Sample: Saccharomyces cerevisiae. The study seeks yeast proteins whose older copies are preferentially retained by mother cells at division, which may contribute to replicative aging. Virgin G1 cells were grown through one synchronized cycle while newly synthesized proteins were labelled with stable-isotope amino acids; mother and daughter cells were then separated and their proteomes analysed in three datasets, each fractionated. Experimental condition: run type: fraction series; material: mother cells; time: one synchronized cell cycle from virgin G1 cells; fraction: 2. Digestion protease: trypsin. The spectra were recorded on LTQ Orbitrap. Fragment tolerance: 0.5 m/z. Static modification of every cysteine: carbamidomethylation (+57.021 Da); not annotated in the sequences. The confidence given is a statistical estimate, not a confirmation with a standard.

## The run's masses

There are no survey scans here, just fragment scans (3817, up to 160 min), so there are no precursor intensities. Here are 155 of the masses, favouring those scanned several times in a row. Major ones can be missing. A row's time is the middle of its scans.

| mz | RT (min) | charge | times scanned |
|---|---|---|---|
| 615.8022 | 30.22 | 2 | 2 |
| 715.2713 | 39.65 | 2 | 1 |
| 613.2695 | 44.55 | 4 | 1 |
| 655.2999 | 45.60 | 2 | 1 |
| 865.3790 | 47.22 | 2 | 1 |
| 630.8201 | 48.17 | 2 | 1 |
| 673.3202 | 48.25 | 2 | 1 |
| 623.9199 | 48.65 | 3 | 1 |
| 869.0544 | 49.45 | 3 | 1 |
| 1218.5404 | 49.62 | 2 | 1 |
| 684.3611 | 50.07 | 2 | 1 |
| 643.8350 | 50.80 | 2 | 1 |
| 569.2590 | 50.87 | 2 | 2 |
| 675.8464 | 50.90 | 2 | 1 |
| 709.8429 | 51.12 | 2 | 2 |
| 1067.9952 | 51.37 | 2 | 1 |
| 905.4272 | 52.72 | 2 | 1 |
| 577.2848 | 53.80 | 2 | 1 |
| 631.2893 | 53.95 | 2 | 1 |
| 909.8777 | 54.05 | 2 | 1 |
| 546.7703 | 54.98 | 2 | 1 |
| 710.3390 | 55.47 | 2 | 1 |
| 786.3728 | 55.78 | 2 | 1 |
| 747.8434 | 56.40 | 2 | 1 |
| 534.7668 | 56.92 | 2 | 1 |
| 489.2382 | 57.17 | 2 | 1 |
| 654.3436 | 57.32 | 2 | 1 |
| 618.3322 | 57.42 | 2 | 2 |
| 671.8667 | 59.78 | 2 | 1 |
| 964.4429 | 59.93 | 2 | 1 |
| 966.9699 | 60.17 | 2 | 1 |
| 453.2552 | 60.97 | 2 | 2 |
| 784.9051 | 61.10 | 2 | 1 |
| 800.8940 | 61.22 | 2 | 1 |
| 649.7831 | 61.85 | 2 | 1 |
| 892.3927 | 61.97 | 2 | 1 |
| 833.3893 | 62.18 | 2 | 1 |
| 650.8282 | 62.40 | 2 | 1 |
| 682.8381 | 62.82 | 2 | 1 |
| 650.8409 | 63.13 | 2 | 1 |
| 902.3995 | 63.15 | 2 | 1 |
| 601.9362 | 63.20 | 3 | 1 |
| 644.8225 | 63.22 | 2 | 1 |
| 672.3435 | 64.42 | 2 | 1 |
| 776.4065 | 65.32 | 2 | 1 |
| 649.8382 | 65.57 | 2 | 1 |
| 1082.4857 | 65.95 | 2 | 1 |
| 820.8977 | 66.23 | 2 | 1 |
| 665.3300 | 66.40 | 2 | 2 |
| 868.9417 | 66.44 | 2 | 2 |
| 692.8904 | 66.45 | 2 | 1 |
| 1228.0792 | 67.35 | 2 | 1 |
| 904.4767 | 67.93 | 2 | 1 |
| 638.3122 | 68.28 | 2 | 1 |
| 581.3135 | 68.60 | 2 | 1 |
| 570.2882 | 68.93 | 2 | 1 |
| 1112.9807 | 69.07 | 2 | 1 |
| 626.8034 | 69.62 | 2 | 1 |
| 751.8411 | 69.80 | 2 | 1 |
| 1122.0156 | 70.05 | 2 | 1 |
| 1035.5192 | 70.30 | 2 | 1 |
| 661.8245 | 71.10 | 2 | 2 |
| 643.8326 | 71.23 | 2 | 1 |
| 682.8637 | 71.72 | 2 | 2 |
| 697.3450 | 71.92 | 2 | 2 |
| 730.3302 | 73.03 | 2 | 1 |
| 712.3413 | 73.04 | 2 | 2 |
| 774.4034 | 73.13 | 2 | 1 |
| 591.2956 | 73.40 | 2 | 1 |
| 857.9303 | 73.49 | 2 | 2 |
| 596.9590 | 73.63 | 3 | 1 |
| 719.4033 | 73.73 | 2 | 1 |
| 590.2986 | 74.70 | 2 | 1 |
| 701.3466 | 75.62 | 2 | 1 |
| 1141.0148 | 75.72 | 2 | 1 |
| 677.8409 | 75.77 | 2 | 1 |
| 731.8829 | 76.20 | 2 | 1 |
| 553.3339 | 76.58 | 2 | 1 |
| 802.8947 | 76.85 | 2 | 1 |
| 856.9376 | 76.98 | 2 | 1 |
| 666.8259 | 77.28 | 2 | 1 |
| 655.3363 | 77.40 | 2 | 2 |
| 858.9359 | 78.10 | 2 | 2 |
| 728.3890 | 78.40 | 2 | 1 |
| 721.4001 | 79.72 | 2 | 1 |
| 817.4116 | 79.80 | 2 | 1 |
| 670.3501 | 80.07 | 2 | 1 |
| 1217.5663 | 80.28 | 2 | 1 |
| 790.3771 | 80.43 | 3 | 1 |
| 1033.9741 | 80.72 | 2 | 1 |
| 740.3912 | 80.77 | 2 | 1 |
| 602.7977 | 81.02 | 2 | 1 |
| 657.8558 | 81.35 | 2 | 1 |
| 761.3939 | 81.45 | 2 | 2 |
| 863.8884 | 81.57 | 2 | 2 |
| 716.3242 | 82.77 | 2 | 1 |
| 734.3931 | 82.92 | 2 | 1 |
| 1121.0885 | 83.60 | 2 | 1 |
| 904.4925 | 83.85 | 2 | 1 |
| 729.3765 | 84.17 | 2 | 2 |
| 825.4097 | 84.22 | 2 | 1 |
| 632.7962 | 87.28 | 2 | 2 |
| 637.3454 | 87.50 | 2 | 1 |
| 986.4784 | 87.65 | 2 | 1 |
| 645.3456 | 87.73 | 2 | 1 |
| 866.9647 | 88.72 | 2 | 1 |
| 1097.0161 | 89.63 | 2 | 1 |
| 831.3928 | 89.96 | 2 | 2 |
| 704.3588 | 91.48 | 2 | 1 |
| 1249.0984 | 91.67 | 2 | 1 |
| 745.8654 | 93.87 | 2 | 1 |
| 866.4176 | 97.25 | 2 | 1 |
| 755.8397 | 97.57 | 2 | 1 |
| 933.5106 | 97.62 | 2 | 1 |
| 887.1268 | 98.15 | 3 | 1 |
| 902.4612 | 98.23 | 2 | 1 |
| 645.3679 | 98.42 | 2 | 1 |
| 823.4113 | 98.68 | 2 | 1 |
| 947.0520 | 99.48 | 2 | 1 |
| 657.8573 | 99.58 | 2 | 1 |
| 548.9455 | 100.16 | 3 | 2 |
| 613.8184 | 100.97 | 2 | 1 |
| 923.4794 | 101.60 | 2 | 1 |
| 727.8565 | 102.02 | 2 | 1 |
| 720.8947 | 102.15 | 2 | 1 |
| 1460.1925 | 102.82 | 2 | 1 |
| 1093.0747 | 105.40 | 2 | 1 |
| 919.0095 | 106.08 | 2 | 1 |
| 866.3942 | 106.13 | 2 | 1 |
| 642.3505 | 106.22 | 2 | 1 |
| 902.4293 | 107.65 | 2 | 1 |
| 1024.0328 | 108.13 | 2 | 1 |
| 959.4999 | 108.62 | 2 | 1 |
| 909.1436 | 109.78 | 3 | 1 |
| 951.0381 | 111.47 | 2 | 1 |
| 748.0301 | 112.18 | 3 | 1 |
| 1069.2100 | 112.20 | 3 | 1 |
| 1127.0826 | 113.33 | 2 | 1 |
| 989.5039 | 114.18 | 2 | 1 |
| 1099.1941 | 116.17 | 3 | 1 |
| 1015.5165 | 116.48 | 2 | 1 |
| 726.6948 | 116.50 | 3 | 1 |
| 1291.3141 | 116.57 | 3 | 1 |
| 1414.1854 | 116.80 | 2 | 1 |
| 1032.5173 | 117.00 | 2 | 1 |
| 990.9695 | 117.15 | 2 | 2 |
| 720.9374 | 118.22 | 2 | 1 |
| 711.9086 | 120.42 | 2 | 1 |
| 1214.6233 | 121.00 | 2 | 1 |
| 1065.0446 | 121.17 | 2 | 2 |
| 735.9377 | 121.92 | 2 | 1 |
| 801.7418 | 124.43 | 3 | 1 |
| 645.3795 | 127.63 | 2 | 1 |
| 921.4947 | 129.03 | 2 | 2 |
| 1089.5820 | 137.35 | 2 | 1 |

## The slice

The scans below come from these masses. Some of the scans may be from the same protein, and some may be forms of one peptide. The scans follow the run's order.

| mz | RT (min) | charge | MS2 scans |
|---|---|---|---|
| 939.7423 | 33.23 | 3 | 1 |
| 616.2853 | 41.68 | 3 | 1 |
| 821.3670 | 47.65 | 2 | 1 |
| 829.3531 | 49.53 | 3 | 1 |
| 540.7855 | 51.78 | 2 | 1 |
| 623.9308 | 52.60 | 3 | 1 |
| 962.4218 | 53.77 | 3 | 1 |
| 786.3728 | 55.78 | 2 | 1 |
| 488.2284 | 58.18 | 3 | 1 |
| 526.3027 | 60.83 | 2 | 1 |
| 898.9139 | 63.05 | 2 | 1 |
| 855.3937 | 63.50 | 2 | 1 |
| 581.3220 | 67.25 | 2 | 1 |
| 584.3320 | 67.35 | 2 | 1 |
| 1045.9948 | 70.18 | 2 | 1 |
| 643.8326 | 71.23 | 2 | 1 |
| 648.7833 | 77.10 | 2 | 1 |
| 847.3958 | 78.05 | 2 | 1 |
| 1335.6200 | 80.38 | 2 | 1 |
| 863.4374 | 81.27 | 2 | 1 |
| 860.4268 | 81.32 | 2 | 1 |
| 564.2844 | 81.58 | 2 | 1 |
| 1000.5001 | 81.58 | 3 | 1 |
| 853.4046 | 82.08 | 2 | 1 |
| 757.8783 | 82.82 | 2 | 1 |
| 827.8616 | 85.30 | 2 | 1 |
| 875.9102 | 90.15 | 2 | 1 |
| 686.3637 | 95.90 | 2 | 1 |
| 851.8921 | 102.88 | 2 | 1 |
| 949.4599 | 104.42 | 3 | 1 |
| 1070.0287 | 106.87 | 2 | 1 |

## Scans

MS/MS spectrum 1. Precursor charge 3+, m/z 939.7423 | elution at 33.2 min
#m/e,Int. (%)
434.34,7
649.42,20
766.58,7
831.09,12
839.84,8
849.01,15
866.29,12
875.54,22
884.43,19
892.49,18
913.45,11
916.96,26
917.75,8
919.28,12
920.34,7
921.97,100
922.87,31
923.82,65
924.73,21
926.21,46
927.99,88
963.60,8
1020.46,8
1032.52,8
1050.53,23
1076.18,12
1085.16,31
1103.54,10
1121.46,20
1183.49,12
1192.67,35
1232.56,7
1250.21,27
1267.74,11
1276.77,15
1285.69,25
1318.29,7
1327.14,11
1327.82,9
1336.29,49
Shortlist:
1. SGQTTTNDSKEESTTEATGNESQDATK: 45%
2. GSQTTTNDSKEESTTEATGNESQDATK: 45%
Protein: a variant or close relative of Nucleoporin NUP2 (NUP2, P32499), if the peptide is right
Fragment annotation (top candidate): {"434.34": "y4", "649.42": "y6", "839.84": "b16-H2O 2+", "849.01": "b16 2+", "884.43": "b17 2+", "892.49": "y8 or b9", "926.21": "b18-H2O 2+", "1032.52": "y10-H2O", "1050.53": "y10", "1076.18": "b21-H2O 2+", "1085.16": "b21 2+", "1103.54": "y11-H2O", "1121.46": "y11 or y21 2+", "1183.49": "b23-H2O 2+", "1192.67": "b23 2+", "1232.56": "y12-H2O", "1250.21": "b24 2+", "1276.77": "b25-H2O 2+", "1285.69": "b25 2+", "1327.14": "b26-H2O 2+", "1336.29": "b26 2+"}

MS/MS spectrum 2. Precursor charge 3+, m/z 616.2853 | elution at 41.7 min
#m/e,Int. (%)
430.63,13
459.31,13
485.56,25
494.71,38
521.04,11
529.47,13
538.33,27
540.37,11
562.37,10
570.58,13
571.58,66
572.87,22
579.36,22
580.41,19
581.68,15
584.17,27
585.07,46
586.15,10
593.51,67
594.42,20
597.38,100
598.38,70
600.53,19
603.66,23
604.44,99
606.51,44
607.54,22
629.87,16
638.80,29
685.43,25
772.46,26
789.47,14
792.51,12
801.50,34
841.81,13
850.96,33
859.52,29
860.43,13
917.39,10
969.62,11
Shortlist:
1. SRDDEADAGASSNPDIVK: 99%
Protein: Pre-mRNA polyadenylation factor FIP1 (FIP1, P45976)
Fragment annotation: {"459.31": "b9 2+", "494.71": "b10 2+ or y10 2+", "538.33": "b11 2+", "571.58": "y5", "572.87": "b12-H2O 2+", "629.87": "b13-H2O 2+", "638.80": "b13 2+", "685.43": "y6", "772.46": "y7", "789.47": "b7", "792.51": "b16-H2O 2+", "801.50": "b16 2+", "850.96": "b17 2+", "859.52": "y8", "917.39": "b9"}

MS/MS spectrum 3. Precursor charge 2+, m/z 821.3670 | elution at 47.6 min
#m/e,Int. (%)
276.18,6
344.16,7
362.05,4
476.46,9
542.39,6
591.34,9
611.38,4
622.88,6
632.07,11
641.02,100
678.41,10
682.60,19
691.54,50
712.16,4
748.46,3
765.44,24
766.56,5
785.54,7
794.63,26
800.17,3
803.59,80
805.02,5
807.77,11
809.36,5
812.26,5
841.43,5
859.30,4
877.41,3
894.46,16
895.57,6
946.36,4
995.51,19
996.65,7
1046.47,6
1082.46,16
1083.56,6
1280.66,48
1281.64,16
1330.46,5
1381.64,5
Shortlist:
1. EMTPTSTESSDSITR: 99%
Protein: Mitochondrial F-box protein MFB1 (MFB1, Q04922)
Fragment annotation: {"276.18": "y2", "344.16": "b3-H2O", "362.05": "b3", "476.46": "y4", "591.34": "y5", "632.07": "y12-H2O 2+", "641.02": "y12 2+", "678.41": "y6", "682.60": "y13-H2O 2+", "691.54": "y13 2+", "765.44": "y7", "766.56": "y7 isotope", "859.30": "b8-H2O", "894.46": "y8", "895.57": "y8 isotope", "946.36": "b9-H2O", "995.51": "y9", "996.65": "y9 isotope", "1082.46": "y10", "1083.56": "y10 isotope", "1280.66": "y12", "1281.64": "y12 isotope", "1381.64": "y13"}

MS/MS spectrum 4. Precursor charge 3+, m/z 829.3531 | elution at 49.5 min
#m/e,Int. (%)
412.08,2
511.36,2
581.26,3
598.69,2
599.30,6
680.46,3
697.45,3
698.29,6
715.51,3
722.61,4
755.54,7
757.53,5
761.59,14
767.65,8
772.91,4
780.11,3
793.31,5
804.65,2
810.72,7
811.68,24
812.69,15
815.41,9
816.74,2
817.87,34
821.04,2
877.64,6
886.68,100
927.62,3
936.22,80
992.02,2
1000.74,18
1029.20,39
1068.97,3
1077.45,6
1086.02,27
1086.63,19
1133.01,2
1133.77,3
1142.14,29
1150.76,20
Shortlist:
1. GEENGEVINTEEEEEEEHQQK: 90%
Protein: Nuclear polyadenylated RNA-binding protein 3 (NAB3, P38996)
Fragment annotation: {"412.08": "b4-H2O", "698.29": "b7-NH3", "722.61": "y11 2+", "761.59": "y19-H2O 3+", "772.91": "y12 2+", "886.68": "y14 2+", "936.22": "y15 2+", "1000.74": "y16 2+", "1029.20": "y17 2+", "1086.02": "y18 2+", "1150.76": "y19 2+"}

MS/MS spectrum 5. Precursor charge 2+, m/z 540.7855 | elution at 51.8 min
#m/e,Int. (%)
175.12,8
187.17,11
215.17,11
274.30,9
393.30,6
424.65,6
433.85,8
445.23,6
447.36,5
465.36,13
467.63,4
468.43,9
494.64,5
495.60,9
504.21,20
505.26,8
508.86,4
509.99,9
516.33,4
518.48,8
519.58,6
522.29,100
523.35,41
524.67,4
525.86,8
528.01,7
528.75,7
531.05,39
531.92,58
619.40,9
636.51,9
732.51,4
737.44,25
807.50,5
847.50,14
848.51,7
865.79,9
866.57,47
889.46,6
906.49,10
Shortlist:
1. DVETNELVR[+6.0201]: 99%
Protein: Glycerol-3-phosphate dehydrogenase, mitochondrial (GUT2, P32191)
Fragment annotation: {"187.17": "a2", "215.17": "b2", "393.30": "y3", "433.85": "y7 2+", "445.23": "b4", "522.29": "y4", "523.35": "y4 isotope", "531.92": "prec-H2O 2+", "619.40": "y5-NH3", "636.51": "y5", "737.44": "y6", "866.57": "y7"}

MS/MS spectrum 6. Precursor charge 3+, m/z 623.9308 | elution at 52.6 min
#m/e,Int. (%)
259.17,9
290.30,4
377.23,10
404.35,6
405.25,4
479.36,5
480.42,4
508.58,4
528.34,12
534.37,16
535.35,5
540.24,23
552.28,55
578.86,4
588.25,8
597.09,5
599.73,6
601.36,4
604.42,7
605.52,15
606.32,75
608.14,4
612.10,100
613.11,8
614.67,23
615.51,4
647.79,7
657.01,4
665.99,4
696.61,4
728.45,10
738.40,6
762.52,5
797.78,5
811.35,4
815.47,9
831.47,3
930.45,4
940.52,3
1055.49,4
Shortlist:
1. FKEGSFDEDSTSYSDR: 99%
Protein: Transcriptional regulatory protein RXT3 (RXT3, Q07458)
Fragment annotation: {"259.17": "b2-NH3", "290.30": "y2", "377.23": "y3", "528.34": "b9 2+", "540.24": "y4", "665.99": "b12 2+", "728.45": "y6", "738.40": "b13-H2O 2+", "811.35": "b7", "815.47": "y7", "930.45": "y8", "940.52": "b8", "1055.49": "b9"}

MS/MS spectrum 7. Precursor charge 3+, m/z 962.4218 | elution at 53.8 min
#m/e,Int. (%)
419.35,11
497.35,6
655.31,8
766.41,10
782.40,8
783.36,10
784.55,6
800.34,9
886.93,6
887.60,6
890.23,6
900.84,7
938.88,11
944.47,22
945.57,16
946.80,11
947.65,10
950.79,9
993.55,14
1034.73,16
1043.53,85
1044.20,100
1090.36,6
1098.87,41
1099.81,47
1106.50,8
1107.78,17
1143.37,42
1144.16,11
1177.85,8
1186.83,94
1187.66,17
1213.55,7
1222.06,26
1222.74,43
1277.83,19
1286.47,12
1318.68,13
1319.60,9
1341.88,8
Shortlist:
1. ANEQASAQPTDEHTSPDISIEDCNGAK: 90%
Protein: Chaotic nuclear migration protein 67 (CNM67, P53865)
Fragment annotation: {"655.31": "b7-NH3", "782.40": "b8-H2O", "783.36": "b8-NH3", "800.34": "b8", "886.93": "y16 2+", "900.84": "y25 3+", "938.88": "y26 3+ or b18-NH3 2+", "944.47": "y17 2+", "993.55": "y9", "1034.73": "y19-H2O 2+", "1043.53": "y19 2+", "1106.50": "y10", "1107.78": "y20 2+", "1143.37": "y21 2+", "1177.85": "y22-H2O 2+", "1186.83": "y22 2+", "1222.06": "y23 2+", "1286.47": "y24 2+", "1318.68": "y12", "1319.60": "y12 isotope", "1341.88": "y25-H2O 2+"}

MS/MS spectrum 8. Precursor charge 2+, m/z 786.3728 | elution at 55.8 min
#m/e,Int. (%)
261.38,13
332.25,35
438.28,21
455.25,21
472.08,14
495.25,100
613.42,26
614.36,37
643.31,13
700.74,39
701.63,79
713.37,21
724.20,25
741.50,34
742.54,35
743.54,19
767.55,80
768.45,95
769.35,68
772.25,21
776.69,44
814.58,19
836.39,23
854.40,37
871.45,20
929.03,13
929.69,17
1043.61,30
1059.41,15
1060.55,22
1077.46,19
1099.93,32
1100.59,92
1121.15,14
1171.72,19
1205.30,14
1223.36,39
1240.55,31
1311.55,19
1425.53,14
Shortlist:
1. GDNNAGNDISLYANK[+6.0201]: 99%
Protein: Signal peptidase complex catalytic subunit SEC11 (SEC11, P15367)
Fragment annotation: {"455.25": "b5-NH3", "472.08": "b5", "614.36": "y5", "643.31": "b7", "700.74": "y13 2+", "701.63": "y6", "814.58": "y7", "854.40": "b9-NH3", "871.45": "b9", "929.69": "y8", "1043.61": "y9", "1100.59": "y10", "1171.72": "y11"}

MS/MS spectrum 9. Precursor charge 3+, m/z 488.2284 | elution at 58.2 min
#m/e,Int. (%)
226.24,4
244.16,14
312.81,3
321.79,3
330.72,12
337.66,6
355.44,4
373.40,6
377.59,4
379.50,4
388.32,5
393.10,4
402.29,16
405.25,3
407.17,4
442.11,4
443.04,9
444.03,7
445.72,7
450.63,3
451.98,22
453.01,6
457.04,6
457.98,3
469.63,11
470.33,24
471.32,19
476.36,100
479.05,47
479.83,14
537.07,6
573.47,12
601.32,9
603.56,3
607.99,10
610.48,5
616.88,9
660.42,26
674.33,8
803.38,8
Shortlist:
1. DDKEWESSIEPK: 99%
Protein: UPF0674 endoplasmic reticulum membrane protein YNR021W (YNR021W, P53723)
Fragment annotation: {"226.24": "y2-H2O", "244.16": "y2", "330.72": "y6 2+", "337.66": "b5 2+", "373.40": "y3", "402.29": "b6 2+", "445.72": "b7 2+", "470.33": "b4-H2O", "573.47": "y5", "601.32": "b10-H2O 2+", "607.99": "y10-H2O 2+", "610.48": "b10 2+", "616.88": "y10 2+", "660.42": "y6", "674.33": "b5 or y11 2+", "803.38": "b6"}

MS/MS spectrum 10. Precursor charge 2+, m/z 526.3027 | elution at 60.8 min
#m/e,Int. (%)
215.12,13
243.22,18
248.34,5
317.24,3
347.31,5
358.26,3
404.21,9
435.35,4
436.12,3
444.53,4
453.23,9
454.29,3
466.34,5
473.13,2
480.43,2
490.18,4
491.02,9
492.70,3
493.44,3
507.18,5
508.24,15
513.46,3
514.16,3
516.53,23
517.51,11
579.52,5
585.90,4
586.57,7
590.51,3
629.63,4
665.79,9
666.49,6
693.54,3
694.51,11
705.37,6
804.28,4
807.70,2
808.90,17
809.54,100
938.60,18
Shortlist:
1. IEDDILVTK[+6.0201]: 99%
Protein: Uncharacterized peptidase YFR006W (YFR006W, P43590)
Fragment annotation: {"215.12": "a2", "243.22": "b2", "358.26": "b3", "466.34": "y4", "473.13": "b4", "579.52": "y5", "694.51": "y6", "809.54": "y7", "938.60": "y8"}

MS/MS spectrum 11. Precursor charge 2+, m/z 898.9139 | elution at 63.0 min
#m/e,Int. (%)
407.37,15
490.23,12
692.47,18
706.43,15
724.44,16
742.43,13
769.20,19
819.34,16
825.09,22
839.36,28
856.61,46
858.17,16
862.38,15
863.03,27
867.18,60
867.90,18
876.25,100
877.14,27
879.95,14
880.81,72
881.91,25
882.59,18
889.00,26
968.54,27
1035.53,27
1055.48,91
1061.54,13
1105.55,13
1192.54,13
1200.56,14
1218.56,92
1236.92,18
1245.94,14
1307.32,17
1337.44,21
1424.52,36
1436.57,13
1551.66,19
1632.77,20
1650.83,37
Shortlist:
1. DTRSSSTQIEVDDESK: 90%
Protein: Sterol esterase 1 (YEH1, Q07804)
Fragment annotation: {"1105.55": "b10", "1337.44": "y12", "1424.52": "y13", "1632.77": "b15-H2O", "1650.83": "b15"}

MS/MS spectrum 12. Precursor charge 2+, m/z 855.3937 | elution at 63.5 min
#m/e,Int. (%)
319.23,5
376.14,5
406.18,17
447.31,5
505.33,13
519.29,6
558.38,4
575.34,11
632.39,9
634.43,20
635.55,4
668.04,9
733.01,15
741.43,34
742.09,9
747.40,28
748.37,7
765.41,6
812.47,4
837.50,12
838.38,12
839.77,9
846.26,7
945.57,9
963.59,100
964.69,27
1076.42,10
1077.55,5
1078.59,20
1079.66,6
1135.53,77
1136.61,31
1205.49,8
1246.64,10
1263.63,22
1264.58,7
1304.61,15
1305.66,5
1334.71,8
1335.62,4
Shortlist:
1. VEFAQGDPTMEVSGSR: 99%
Protein: Biotin--protein ligase (BPL1, P48445)
Fragment annotation: {"319.23": "y3", "376.14": "b3", "406.18": "y4", "447.31": "b4", "505.33": "y5", "558.38": "b5-NH3", "575.34": "b5", "632.39": "b6", "634.43": "y6", "635.55": "y6 isotope", "668.04": "y13 2+", "741.43": "y14 2+", "747.40": "b7", "765.41": "y7", "945.57": "b9", "963.59": "y9", "964.69": "y9 isotope", "1076.42": "b10", "1077.55": "b10 isotope", "1078.59": "y10", "1079.66": "y10 isotope", "1135.53": "y11", "1136.61": "y11 isotope", "1205.49": "b11", "1246.64": "y12-NH3", "1263.63": "y12", "1264.58": "y12 isotope", "1304.61": "b12", "1305.66": "b12 isotope", "1334.71": "y13", "1335.62": "y13 isotope"}

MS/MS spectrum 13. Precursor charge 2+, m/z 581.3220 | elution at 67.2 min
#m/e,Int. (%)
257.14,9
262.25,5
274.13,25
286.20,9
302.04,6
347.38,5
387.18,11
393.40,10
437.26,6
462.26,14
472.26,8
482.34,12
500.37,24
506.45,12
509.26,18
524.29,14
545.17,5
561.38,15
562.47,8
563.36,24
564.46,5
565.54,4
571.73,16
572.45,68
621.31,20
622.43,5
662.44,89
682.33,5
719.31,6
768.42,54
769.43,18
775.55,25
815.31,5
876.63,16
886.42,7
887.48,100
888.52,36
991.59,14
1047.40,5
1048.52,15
Shortlist:
1. IGDTITVDLSK: 99%
Protein: D-lactate dehydrogenase [cytochrome] 1, mitochondrial (DLD1, P32891)
Fragment annotation: {"286.20": "b3", "347.38": "y3", "387.18": "b4", "462.26": "y4", "472.26": "a5", "482.34": "b5-H2O", "500.37": "b5", "561.38": "y5", "572.45": "prec-H2O 2+", "662.44": "y6", "682.33": "b7-H2O", "775.55": "y7", "876.63": "y8", "991.59": "y9", "1048.52": "y10"}

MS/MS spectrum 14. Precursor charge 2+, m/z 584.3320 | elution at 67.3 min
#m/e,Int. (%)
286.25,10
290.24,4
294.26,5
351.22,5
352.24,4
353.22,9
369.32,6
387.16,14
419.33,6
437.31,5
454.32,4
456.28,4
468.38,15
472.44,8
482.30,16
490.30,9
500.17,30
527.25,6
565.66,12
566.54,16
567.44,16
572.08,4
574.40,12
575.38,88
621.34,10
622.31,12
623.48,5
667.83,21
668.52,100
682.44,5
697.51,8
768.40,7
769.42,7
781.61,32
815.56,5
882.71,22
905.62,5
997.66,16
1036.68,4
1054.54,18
Against scan 13, the neutral mass is about 6.02 Da heavier. The peaks in common include scan 13's b3 and b4. Moved by the same mass: scan 13's y3 to 353.22, y4 to 468.38, y5 to 567.44, y6 to 668.52, y7 to 781.61.
Shortlist:
1. IGDTITVDLSK[+6.0201]: 99%
Protein: D-lactate dehydrogenase [cytochrome] 1, mitochondrial (DLD1, P32891)
Fragment annotation: {"286.25": "b3", "353.22": "y3", "369.32": "b4-H2O", "387.16": "b4", "468.38": "y4", "482.30": "b5-H2O", "567.44": "y5", "575.38": "prec-H2O 2+", "668.52": "y6", "682.44": "b7-H2O", "781.61": "y7", "815.56": "b8", "882.71": "y8", "997.66": "y9", "1036.68": "y10-H2O", "1054.54": "y10"}

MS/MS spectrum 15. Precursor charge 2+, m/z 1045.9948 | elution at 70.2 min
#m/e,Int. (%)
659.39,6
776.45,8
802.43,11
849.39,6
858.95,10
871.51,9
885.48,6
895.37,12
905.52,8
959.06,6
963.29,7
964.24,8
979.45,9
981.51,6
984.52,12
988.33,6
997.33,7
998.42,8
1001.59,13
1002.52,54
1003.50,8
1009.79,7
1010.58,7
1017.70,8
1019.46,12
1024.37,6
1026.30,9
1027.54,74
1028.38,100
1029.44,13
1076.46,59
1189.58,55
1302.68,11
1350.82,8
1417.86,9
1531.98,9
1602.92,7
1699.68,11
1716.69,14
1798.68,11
Shortlist:
1. SSTVNANDILGNEENDGITK: 99%
Protein: Monopolin complex subunit LRS4 (LRS4, Q04087)
Fragment annotation: {"776.45": "y7", "858.95": "y16 2+", "885.48": "b9-NH3", "905.52": "y8", "959.06": "y18 2+", "997.33": "b10-H2O", "998.42": "b10-NH3", "1001.59": "y9-H2O", "1002.52": "y19 2+", "1019.46": "y9", "1076.46": "y10", "1189.58": "y11", "1302.68": "y12", "1417.86": "y13", "1531.98": "y14", "1602.92": "y15", "1699.68": "y16-NH3", "1716.69": "y16"}

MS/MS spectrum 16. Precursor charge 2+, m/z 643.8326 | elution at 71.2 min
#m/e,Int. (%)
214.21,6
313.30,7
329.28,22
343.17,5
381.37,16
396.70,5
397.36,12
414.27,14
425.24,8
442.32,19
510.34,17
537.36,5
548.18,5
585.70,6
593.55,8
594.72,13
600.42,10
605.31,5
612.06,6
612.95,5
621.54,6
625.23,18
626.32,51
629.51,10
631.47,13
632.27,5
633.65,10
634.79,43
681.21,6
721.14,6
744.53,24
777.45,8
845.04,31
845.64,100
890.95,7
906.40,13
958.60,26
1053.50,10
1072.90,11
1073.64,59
Shortlist:
1. VNDITDLEFSK[+6.0201]: 99%
Protein: Nucleoporin NUP82 (NUP82, P40368)
Fragment annotation: {"214.21": "b2", "329.28": "b3", "414.27": "a4 or y7-H2O 2+", "425.24": "b4-NH3", "442.32": "b4", "537.36": "y9 2+", "594.72": "y10 2+", "629.51": "y5", "634.79": "prec-H2O 2+", "744.53": "y6", "845.64": "y7", "958.60": "y8", "1073.64": "y9"}

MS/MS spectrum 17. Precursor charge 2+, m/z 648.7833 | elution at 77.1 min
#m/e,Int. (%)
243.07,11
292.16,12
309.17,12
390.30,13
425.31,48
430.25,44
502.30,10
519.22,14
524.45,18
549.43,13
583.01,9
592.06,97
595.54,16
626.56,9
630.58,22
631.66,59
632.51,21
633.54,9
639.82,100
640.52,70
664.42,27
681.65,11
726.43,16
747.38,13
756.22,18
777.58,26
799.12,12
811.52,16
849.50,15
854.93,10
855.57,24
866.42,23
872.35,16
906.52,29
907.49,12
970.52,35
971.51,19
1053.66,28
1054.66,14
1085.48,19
Shortlist:
1. NPDDEMAVFMK: 99%
Protein: ATP-dependent RNA helicase DBP10 (DBP10, Q12389)
Fragment annotation: {"309.17": "b3-H2O", "425.31": "y3", "524.45": "y4", "592.06": "y10 2+", "595.54": "y5", "639.82": "prec-H2O 2+", "726.43": "y6", "756.22": "b7-NH3", "855.57": "y7", "872.35": "b8", "970.52": "y8", "971.51": "y8 isotope", "1085.48": "y9"}

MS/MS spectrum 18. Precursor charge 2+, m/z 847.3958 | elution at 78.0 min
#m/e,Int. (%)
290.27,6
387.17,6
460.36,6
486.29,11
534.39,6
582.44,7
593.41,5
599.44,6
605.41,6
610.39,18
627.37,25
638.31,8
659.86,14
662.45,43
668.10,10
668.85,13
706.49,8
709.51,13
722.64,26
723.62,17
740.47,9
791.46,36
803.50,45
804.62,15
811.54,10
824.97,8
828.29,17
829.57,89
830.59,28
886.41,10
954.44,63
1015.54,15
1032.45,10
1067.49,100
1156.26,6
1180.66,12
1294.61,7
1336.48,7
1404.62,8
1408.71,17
Shortlist:
1. WVNNILYEGAEDDR: 99%
Protein: Inactive diphosphatase DCS2 (DCS2, Q12123)
Fragment annotation: {"290.27": "y2", "486.29": "a4", "599.44": "a5", "605.41": "y5", "610.39": "b5-NH3", "627.37": "b5", "662.45": "y6", "740.47": "b6", "791.46": "y7", "886.41": "b7-NH3", "954.44": "y8", "1015.54": "b8-NH3", "1032.45": "b8", "1067.49": "y9", "1180.66": "y10", "1294.61": "y11", "1404.62": "b12", "1408.71": "y12"}

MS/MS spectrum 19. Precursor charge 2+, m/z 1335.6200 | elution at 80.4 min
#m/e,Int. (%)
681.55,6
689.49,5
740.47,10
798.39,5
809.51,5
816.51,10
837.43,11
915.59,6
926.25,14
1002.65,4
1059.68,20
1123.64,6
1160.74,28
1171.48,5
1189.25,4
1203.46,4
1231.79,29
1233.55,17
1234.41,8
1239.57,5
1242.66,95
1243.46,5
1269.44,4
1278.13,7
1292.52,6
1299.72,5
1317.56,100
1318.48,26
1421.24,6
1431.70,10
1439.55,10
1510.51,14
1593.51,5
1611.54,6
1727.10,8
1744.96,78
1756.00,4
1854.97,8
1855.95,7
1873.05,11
Shortlist:
1. DAPGMYYQPSESIATGSVNSETIPR: 90%
Protein: Large ribosomal subunit protein mL58 (MRPL20, P22354)
Fragment annotation: {"798.39": "b7", "816.51": "y7", "915.59": "y8", "926.25": "b8", "1002.65": "y9", "1059.68": "y10", "1160.74": "y11", "1231.79": "y12", "1233.55": "y23-H2O 2+", "1239.57": "b11", "1242.66": "y23 2+", "1278.13": "y24 2+", "1431.70": "y14", "1439.55": "b13", "1510.51": "b14", "1611.54": "b15", "1727.10": "y17-H2O", "1744.96": "y17", "1756.00": "b17", "1873.05": "y18"}

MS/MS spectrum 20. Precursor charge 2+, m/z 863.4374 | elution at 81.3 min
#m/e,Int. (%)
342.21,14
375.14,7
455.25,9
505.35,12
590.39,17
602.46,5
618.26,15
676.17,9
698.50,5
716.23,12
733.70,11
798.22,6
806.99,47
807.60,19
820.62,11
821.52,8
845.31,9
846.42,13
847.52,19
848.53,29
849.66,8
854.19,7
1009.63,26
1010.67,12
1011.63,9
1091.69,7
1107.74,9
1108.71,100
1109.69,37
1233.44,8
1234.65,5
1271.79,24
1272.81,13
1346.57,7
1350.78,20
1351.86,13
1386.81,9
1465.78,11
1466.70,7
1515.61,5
Shortlist:
1. IPEDYPYPEEILNK[+6.0201]: 99%
Protein: Probable kynurenine--oxoglutarate transaminase BNA3 (BNA3, P47039)
Fragment annotation: {"455.25": "b4", "590.39": "a5", "618.26": "b5", "806.99": "y13 2+", "848.53": "y7", "849.66": "y7 isotope", "1011.63": "y8", "1091.69": "y9-NH3", "1108.71": "y9", "1109.69": "y9 isotope", "1233.44": "b10", "1271.79": "y10", "1272.81": "y10 isotope", "1346.57": "b11", "1386.81": "y11"}

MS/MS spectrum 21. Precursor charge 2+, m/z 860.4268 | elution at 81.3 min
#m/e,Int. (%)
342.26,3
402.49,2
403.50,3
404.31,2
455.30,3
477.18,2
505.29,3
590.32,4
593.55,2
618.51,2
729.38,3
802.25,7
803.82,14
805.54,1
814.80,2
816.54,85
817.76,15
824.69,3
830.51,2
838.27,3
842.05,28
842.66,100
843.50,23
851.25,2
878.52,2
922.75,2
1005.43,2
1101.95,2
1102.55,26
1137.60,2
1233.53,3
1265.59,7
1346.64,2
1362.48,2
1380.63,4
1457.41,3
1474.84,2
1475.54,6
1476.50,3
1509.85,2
Against scan 20, the neutral mass is about 6.02 Da lighter. The peaks in common include that scan's b4, b10 and b11. Moved by the same mass, divided by the ion's charge: scan 20's y7 to 842.66, y9 to 1102.55, y10 to 1265.59, y11 to 1380.63, y13 2+ to 803.82.
Shortlist:
1. IPEDYPYPEEILNK: 99%
Protein: Probable kynurenine--oxoglutarate transaminase BNA3 (BNA3, P47039)
Fragment annotation: {"455.30": "b4", "590.32": "a5", "803.82": "y13 2+", "842.66": "y7", "843.50": "y7 isotope", "1102.55": "y9", "1233.53": "b10", "1265.59": "y10", "1346.64": "b11", "1380.63": "y11"}

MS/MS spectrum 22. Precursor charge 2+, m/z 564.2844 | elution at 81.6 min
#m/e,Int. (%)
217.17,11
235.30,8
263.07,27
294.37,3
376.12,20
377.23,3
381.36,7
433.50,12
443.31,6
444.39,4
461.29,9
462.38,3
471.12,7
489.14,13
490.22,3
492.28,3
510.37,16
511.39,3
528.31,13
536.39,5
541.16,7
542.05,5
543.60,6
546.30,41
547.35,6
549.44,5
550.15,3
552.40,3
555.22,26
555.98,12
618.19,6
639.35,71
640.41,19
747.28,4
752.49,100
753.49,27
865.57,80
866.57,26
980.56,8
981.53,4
Shortlist:
1. FDIIEESFK: 99%
Protein: Proteasome component ECM29 (ECM29, P38737)
Fragment annotation: {"235.30": "a2", "263.07": "b2", "294.37": "y2", "376.12": "b3", "377.23": "b3 isotope", "381.36": "y3", "433.50": "y7 2+", "461.29": "a4", "489.14": "b4", "490.22": "b4 isotope", "492.28": "y4-H2O", "510.37": "y4", "511.39": "y4 isotope", "555.22": "prec-H2O 2+", "618.19": "b5", "639.35": "y5", "640.41": "y5 isotope", "747.28": "b6", "752.49": "y6", "753.49": "y6 isotope", "865.57": "y7", "866.57": "y7 isotope", "980.56": "y8"}

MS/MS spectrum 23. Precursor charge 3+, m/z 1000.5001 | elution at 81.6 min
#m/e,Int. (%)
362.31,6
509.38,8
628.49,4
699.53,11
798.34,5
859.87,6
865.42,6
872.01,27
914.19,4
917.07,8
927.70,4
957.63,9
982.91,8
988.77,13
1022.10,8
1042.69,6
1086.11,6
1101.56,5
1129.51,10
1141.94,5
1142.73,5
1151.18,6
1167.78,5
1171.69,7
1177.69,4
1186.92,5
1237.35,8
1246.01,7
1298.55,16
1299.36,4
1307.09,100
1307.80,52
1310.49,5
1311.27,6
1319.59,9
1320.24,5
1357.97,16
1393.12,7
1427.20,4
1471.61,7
Shortlist:
1. VDATPEESK[+6.0201]PINLQNGEEDEVALFSQK[+6.0201]: 99%
Protein: Nucleoporin NUP2 (NUP2, P32499)
Fragment annotation: {"628.49": "y5", "699.53": "y6", "872.01": "y23 3+", "914.19": "y16 2+", "927.70": "y8", "1042.69": "y9", "1086.11": "y19 2+", "1101.56": "b20 2+", "1129.51": "y20 2+", "1151.18": "b21 2+", "1171.69": "y10", "1177.69": "b22-H2O 2+", "1186.92": "b22 2+", "1298.55": "y23-H2O 2+ or y23-NH3 2+", "1307.09": "y23 2+", "1357.97": "y24 2+"}

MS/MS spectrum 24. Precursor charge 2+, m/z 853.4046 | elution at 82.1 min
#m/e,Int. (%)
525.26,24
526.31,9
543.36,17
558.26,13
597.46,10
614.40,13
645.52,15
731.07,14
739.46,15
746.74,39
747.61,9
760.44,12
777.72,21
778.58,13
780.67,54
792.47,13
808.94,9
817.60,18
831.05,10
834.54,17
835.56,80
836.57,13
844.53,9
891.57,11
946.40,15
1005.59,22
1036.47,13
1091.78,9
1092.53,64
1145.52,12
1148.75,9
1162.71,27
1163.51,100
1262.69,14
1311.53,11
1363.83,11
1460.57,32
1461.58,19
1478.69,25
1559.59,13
Shortlist:
1. NIDTVASNMDSYLEK[+6.0201]: 99%
Protein: Midasin (MDN1, Q12019)
Fragment annotation: {"525.26": "b5-H2O", "543.36": "b5", "558.26": "y4", "597.46": "b6-NH3", "614.40": "b6", "645.52": "y5", "731.07": "y13-H2O 2+", "760.44": "y6", "844.53": "prec-H2O 2+", "891.57": "y7", "946.40": "b9", "1005.59": "y8", "1092.53": "y9", "1145.52": "y10-H2O", "1148.75": "b11", "1163.51": "y10", "1262.69": "y11", "1311.53": "b12", "1363.83": "y12", "1478.69": "y13"}

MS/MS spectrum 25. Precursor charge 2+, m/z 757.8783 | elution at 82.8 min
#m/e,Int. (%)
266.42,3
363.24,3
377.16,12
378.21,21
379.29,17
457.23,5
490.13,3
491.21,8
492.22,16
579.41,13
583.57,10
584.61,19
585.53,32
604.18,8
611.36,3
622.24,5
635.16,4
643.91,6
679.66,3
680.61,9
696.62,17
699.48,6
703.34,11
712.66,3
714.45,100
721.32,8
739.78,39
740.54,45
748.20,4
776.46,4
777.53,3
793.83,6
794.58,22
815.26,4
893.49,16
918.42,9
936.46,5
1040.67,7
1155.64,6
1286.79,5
Shortlist:
1. EVMDFVNTPLTDK[+6.0201]: 99%
Protein: RNA polymerase-associated protein RTF1 (RTF1, P53064)
Fragment annotation: {"457.23": "b4-H2O", "579.41": "y5", "604.18": "b5-H2O", "622.24": "b5", "643.91": "y11 2+", "680.61": "y6", "703.34": "b6-H2O", "721.32": "b6", "776.46": "y7-H2O", "794.58": "y7", "893.49": "y8", "918.42": "b8-H2O", "936.46": "b8", "1040.67": "y9", "1155.64": "y10", "1286.79": "y11"}

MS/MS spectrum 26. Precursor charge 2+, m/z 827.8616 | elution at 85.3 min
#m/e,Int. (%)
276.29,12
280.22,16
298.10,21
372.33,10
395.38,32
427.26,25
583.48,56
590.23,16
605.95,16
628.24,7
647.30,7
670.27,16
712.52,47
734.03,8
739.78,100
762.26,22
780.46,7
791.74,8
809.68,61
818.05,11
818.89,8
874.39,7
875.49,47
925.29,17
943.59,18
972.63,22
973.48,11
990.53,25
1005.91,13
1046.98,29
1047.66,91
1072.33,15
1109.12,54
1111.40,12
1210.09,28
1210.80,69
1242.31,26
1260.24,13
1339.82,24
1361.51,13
Shortlist:
1. EWEYGDYEGMLTR[+6.0201]: 99%
Protein: Sedoheptulose 1,7-bisphosphatase (SHB17, P36136)
Fragment annotation: {"298.10": "b2-H2O", "395.38": "y3", "427.26": "b3-H2O", "583.48": "y5", "590.23": "b4-H2O", "605.95": "y10 2+", "647.30": "b5-H2O", "712.52": "y6", "762.26": "b6-H2O", "780.46": "b6", "875.49": "y7", "925.29": "b7-H2O", "943.59": "b7", "972.63": "y8-H2O", "973.48": "y8-H2O isotope", "990.53": "y8", "1047.66": "y9", "1072.33": "b8", "1111.40": "b9-H2O", "1210.80": "y10", "1339.82": "y11"}

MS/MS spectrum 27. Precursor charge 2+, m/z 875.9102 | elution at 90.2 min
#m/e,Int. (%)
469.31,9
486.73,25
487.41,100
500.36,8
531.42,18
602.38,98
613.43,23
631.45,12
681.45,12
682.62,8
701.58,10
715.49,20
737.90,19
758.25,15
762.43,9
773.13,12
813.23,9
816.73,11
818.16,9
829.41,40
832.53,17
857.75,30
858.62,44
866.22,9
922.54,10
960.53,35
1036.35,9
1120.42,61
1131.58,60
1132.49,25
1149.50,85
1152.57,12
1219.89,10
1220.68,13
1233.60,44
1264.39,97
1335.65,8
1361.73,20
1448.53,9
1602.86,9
Shortlist:
1. EFLQLCMNIDPNEK: 99%
Protein: Asparagine synthetase [glutamine-hydrolyzing] 1 (ASN1, P49089)
Fragment annotation: {"469.31": "y4-H2O", "487.41": "y4", "500.36": "b4-H2O", "602.38": "y5", "613.43": "b5-H2O", "631.45": "b5", "681.45": "y11 2+", "715.49": "y6", "737.90": "y12 2+", "829.41": "y7", "922.54": "b7", "960.53": "y8", "1120.42": "y9", "1131.58": "b9-H2O", "1132.49": "b9-H2O isotope", "1149.50": "b9", "1233.60": "y10", "1361.73": "y11 or b11"}

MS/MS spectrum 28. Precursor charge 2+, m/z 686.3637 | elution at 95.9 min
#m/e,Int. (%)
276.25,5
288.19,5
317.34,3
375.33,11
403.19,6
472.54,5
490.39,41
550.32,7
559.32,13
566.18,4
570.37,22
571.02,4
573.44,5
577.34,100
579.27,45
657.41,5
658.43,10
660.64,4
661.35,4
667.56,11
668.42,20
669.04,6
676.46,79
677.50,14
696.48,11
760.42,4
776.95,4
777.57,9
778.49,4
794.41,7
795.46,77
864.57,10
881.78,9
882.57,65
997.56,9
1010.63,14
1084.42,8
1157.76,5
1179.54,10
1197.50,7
Shortlist:
1. DVFQSLVSDSIR[+6.0201]: 50%
2. DVFQSVLSDSIR[+6.0201]: 15%
Protein: Mannosyl-oligosaccharide glucosidase (CWH41, P53008), if the peptide is right
Fragment annotation (top candidate): {"276.25": "y2-H2O", "490.39": "b4", "559.32": "b5-H2O", "570.37": "y10-H2O 2+", "577.34": "b5", "579.27": "y10 2+", "777.57": "y7-H2O", "795.46": "y7", "864.57": "y8-H2O", "882.57": "y8", "1010.63": "y9", "1157.76": "y10"}

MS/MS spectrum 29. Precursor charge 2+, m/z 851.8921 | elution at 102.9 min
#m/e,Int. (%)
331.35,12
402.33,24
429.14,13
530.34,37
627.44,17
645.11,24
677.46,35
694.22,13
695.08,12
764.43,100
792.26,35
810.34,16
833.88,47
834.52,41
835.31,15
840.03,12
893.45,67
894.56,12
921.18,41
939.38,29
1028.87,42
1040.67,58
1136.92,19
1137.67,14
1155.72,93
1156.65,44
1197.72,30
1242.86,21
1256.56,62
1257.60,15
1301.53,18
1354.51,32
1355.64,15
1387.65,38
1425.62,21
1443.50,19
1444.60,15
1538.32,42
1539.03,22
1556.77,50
Shortlist:
1. EWMTDFESFQAAIK: 99%
Protein: GPN-loop GTPase 1 (NPA3, P47122)
Fragment annotation: {"331.35": "y3", "402.33": "y4", "429.14": "b3-H2O", "530.34": "y5", "645.11": "b5-H2O", "677.46": "y6", "694.22": "y12 2+", "764.43": "y7", "792.26": "b6-H2O", "810.34": "b6", "893.45": "y8", "894.56": "y8 isotope", "939.38": "b7", "1040.67": "y9", "1137.67": "y10-H2O", "1155.72": "y10", "1156.65": "y10 isotope", "1256.56": "y11", "1257.60": "y11 isotope", "1301.53": "b10", "1354.51": "b11-H2O", "1355.64": "b11-H2O isotope", "1387.65": "y12", "1425.62": "b12-H2O", "1443.50": "b12", "1444.60": "b12 isotope", "1556.77": "b13"}

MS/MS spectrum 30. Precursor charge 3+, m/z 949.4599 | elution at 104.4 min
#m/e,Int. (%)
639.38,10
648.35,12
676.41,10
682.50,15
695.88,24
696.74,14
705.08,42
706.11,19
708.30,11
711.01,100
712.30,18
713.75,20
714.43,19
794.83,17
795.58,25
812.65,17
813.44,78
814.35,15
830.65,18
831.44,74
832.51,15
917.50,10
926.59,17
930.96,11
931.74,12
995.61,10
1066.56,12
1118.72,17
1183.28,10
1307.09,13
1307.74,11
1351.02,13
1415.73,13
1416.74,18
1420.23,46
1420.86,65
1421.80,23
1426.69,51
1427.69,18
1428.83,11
Shortlist:
1. FSSEHPDPVETSIPEQAAEIAEELSK[+6.0201]: 90%
Protein: Pre-mRNA-splicing factor ATP-dependent RNA helicase PRP43 (PRP43, P53131)
Fragment annotation: {"682.50": "y6", "705.08": "b13-H2O 2+", "711.01": "y13 2+", "795.58": "y7", "995.61": "y9", "1066.56": "y10", "1118.72": "b21 2+", "1183.28": "b22 2+", "1307.09": "y24 2+", "1420.86": "y13", "1421.80": "y13 isotope", "1426.69": "b13", "1427.69": "b13 isotope"}

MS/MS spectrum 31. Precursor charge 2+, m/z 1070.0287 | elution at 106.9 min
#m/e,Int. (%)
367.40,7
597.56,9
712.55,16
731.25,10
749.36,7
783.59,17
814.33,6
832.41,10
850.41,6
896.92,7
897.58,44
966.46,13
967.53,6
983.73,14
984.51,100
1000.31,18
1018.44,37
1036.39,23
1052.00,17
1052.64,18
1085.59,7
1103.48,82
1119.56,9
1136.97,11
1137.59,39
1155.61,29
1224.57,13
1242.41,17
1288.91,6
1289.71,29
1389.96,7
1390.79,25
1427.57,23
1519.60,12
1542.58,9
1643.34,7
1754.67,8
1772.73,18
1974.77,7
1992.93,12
Shortlist:
1. TIEEFETWLSNADIETLK: 90%
Protein: a variant or close relative of Cysteine--tRNA ligase (YNL247W, P53852)
Fragment annotation: {"731.25": "b6-H2O", "749.36": "b6", "832.41": "b7-H2O", "850.41": "b7", "1018.44": "b8-H2O", "1036.39": "b8", "1085.59": "y10-H2O", "1103.48": "y10", "1289.71": "y11", "1390.79": "y12", "1519.60": "y13 or b13-NH3", "1974.77": "b17-H2O", "1992.93": "b17"}

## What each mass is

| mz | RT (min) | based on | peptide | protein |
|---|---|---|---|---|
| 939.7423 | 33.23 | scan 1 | SGQTTTNDSKEESTTEATGNESQDATK (only a guess) | a variant or close relative of NUP2, if the peptide is right |
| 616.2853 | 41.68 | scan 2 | SRDDEADAGASSNPDIVK | FIP1 |
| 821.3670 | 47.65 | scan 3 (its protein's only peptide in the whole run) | EMTPTSTESSDSITR | MFB1 (rests on one peptide) |
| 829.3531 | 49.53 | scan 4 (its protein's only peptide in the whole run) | GEENGEVINTEEEEEEEHQQK | NAB3 (rests on one peptide) |
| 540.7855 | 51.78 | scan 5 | DVETNELVR[+6.0201] | GUT2 |
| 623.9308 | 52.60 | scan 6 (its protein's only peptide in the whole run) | FKEGSFDEDSTSYSDR | RXT3 (rests on one peptide) |
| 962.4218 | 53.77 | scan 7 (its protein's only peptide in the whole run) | ANEQASAQPTDEHTSPDISIEDCNGAK | CNM67 (rests on one peptide) |
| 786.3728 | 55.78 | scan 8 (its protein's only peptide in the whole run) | GDNNAGNDISLYANK[+6.0201] | SEC11 (rests on one peptide) |
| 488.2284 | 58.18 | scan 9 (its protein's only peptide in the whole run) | DDKEWESSIEPK | YNR021W (rests on one peptide) |
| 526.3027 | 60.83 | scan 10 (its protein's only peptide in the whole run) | IEDDILVTK[+6.0201] | YFR006W (rests on one peptide) |
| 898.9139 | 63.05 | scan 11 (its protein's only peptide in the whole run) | DTRSSSTQIEVDDESK | YEH1 (rests on one peptide) |
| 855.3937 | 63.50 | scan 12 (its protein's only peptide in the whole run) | VEFAQGDPTMEVSGSR | BPL1 (rests on one peptide) |
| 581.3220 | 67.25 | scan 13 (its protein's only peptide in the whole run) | IGDTITVDLSK | DLD1 (rests on one peptide) |
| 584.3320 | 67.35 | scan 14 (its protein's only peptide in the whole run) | IGDTITVDLSK[+6.0201] | DLD1 (rests on one peptide) |
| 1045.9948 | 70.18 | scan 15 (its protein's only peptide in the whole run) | SSTVNANDILGNEENDGITK | LRS4 (rests on one peptide) |
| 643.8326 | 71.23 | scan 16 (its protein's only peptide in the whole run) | VNDITDLEFSK[+6.0201] | NUP82 (rests on one peptide) |
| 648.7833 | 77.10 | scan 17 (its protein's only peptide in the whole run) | NPDDEMAVFMK | DBP10 (rests on one peptide) |
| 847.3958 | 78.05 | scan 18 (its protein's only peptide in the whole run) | WVNNILYEGAEDDR | DCS2 (rests on one peptide) |
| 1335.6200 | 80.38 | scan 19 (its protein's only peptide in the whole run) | DAPGMYYQPSESIATGSVNSETIPR | MRPL20 (rests on one peptide) |
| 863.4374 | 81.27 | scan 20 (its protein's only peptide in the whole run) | IPEDYPYPEEILNK[+6.0201] | BNA3 (rests on one peptide) |
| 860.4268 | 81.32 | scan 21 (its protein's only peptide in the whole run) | IPEDYPYPEEILNK | BNA3 (rests on one peptide) |
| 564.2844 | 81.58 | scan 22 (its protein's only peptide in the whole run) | FDIIEESFK | ECM29 (rests on one peptide) |
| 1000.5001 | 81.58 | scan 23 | VDATPEESK[+6.0201]PINLQNGEEDEVALFSQK[+6.0201] | NUP2 |
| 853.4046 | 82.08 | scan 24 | NIDTVASNMDSYLEK[+6.0201] | MDN1 |
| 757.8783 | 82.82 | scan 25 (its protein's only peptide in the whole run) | EVMDFVNTPLTDK[+6.0201] | RTF1 (rests on one peptide) |
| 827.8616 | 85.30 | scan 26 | EWEYGDYEGMLTR[+6.0201] | SHB17 |
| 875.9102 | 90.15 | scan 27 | EFLQLCMNIDPNEK | ASN1 |
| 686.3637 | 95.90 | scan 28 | DVFQSLVSDSIR[+6.0201] (uncertain) | CWH41, if the peptide is right |
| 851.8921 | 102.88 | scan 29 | EWMTDFESFQAAIK | NPA3 |
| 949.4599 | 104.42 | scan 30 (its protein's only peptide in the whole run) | FSSEHPDPVETSIPEQAAEIAEELSK[+6.0201] | PRP43 (rests on one peptide) |
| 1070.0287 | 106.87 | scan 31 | TIEEFETWLSNADIETLK | a variant or close relative of YNL247W |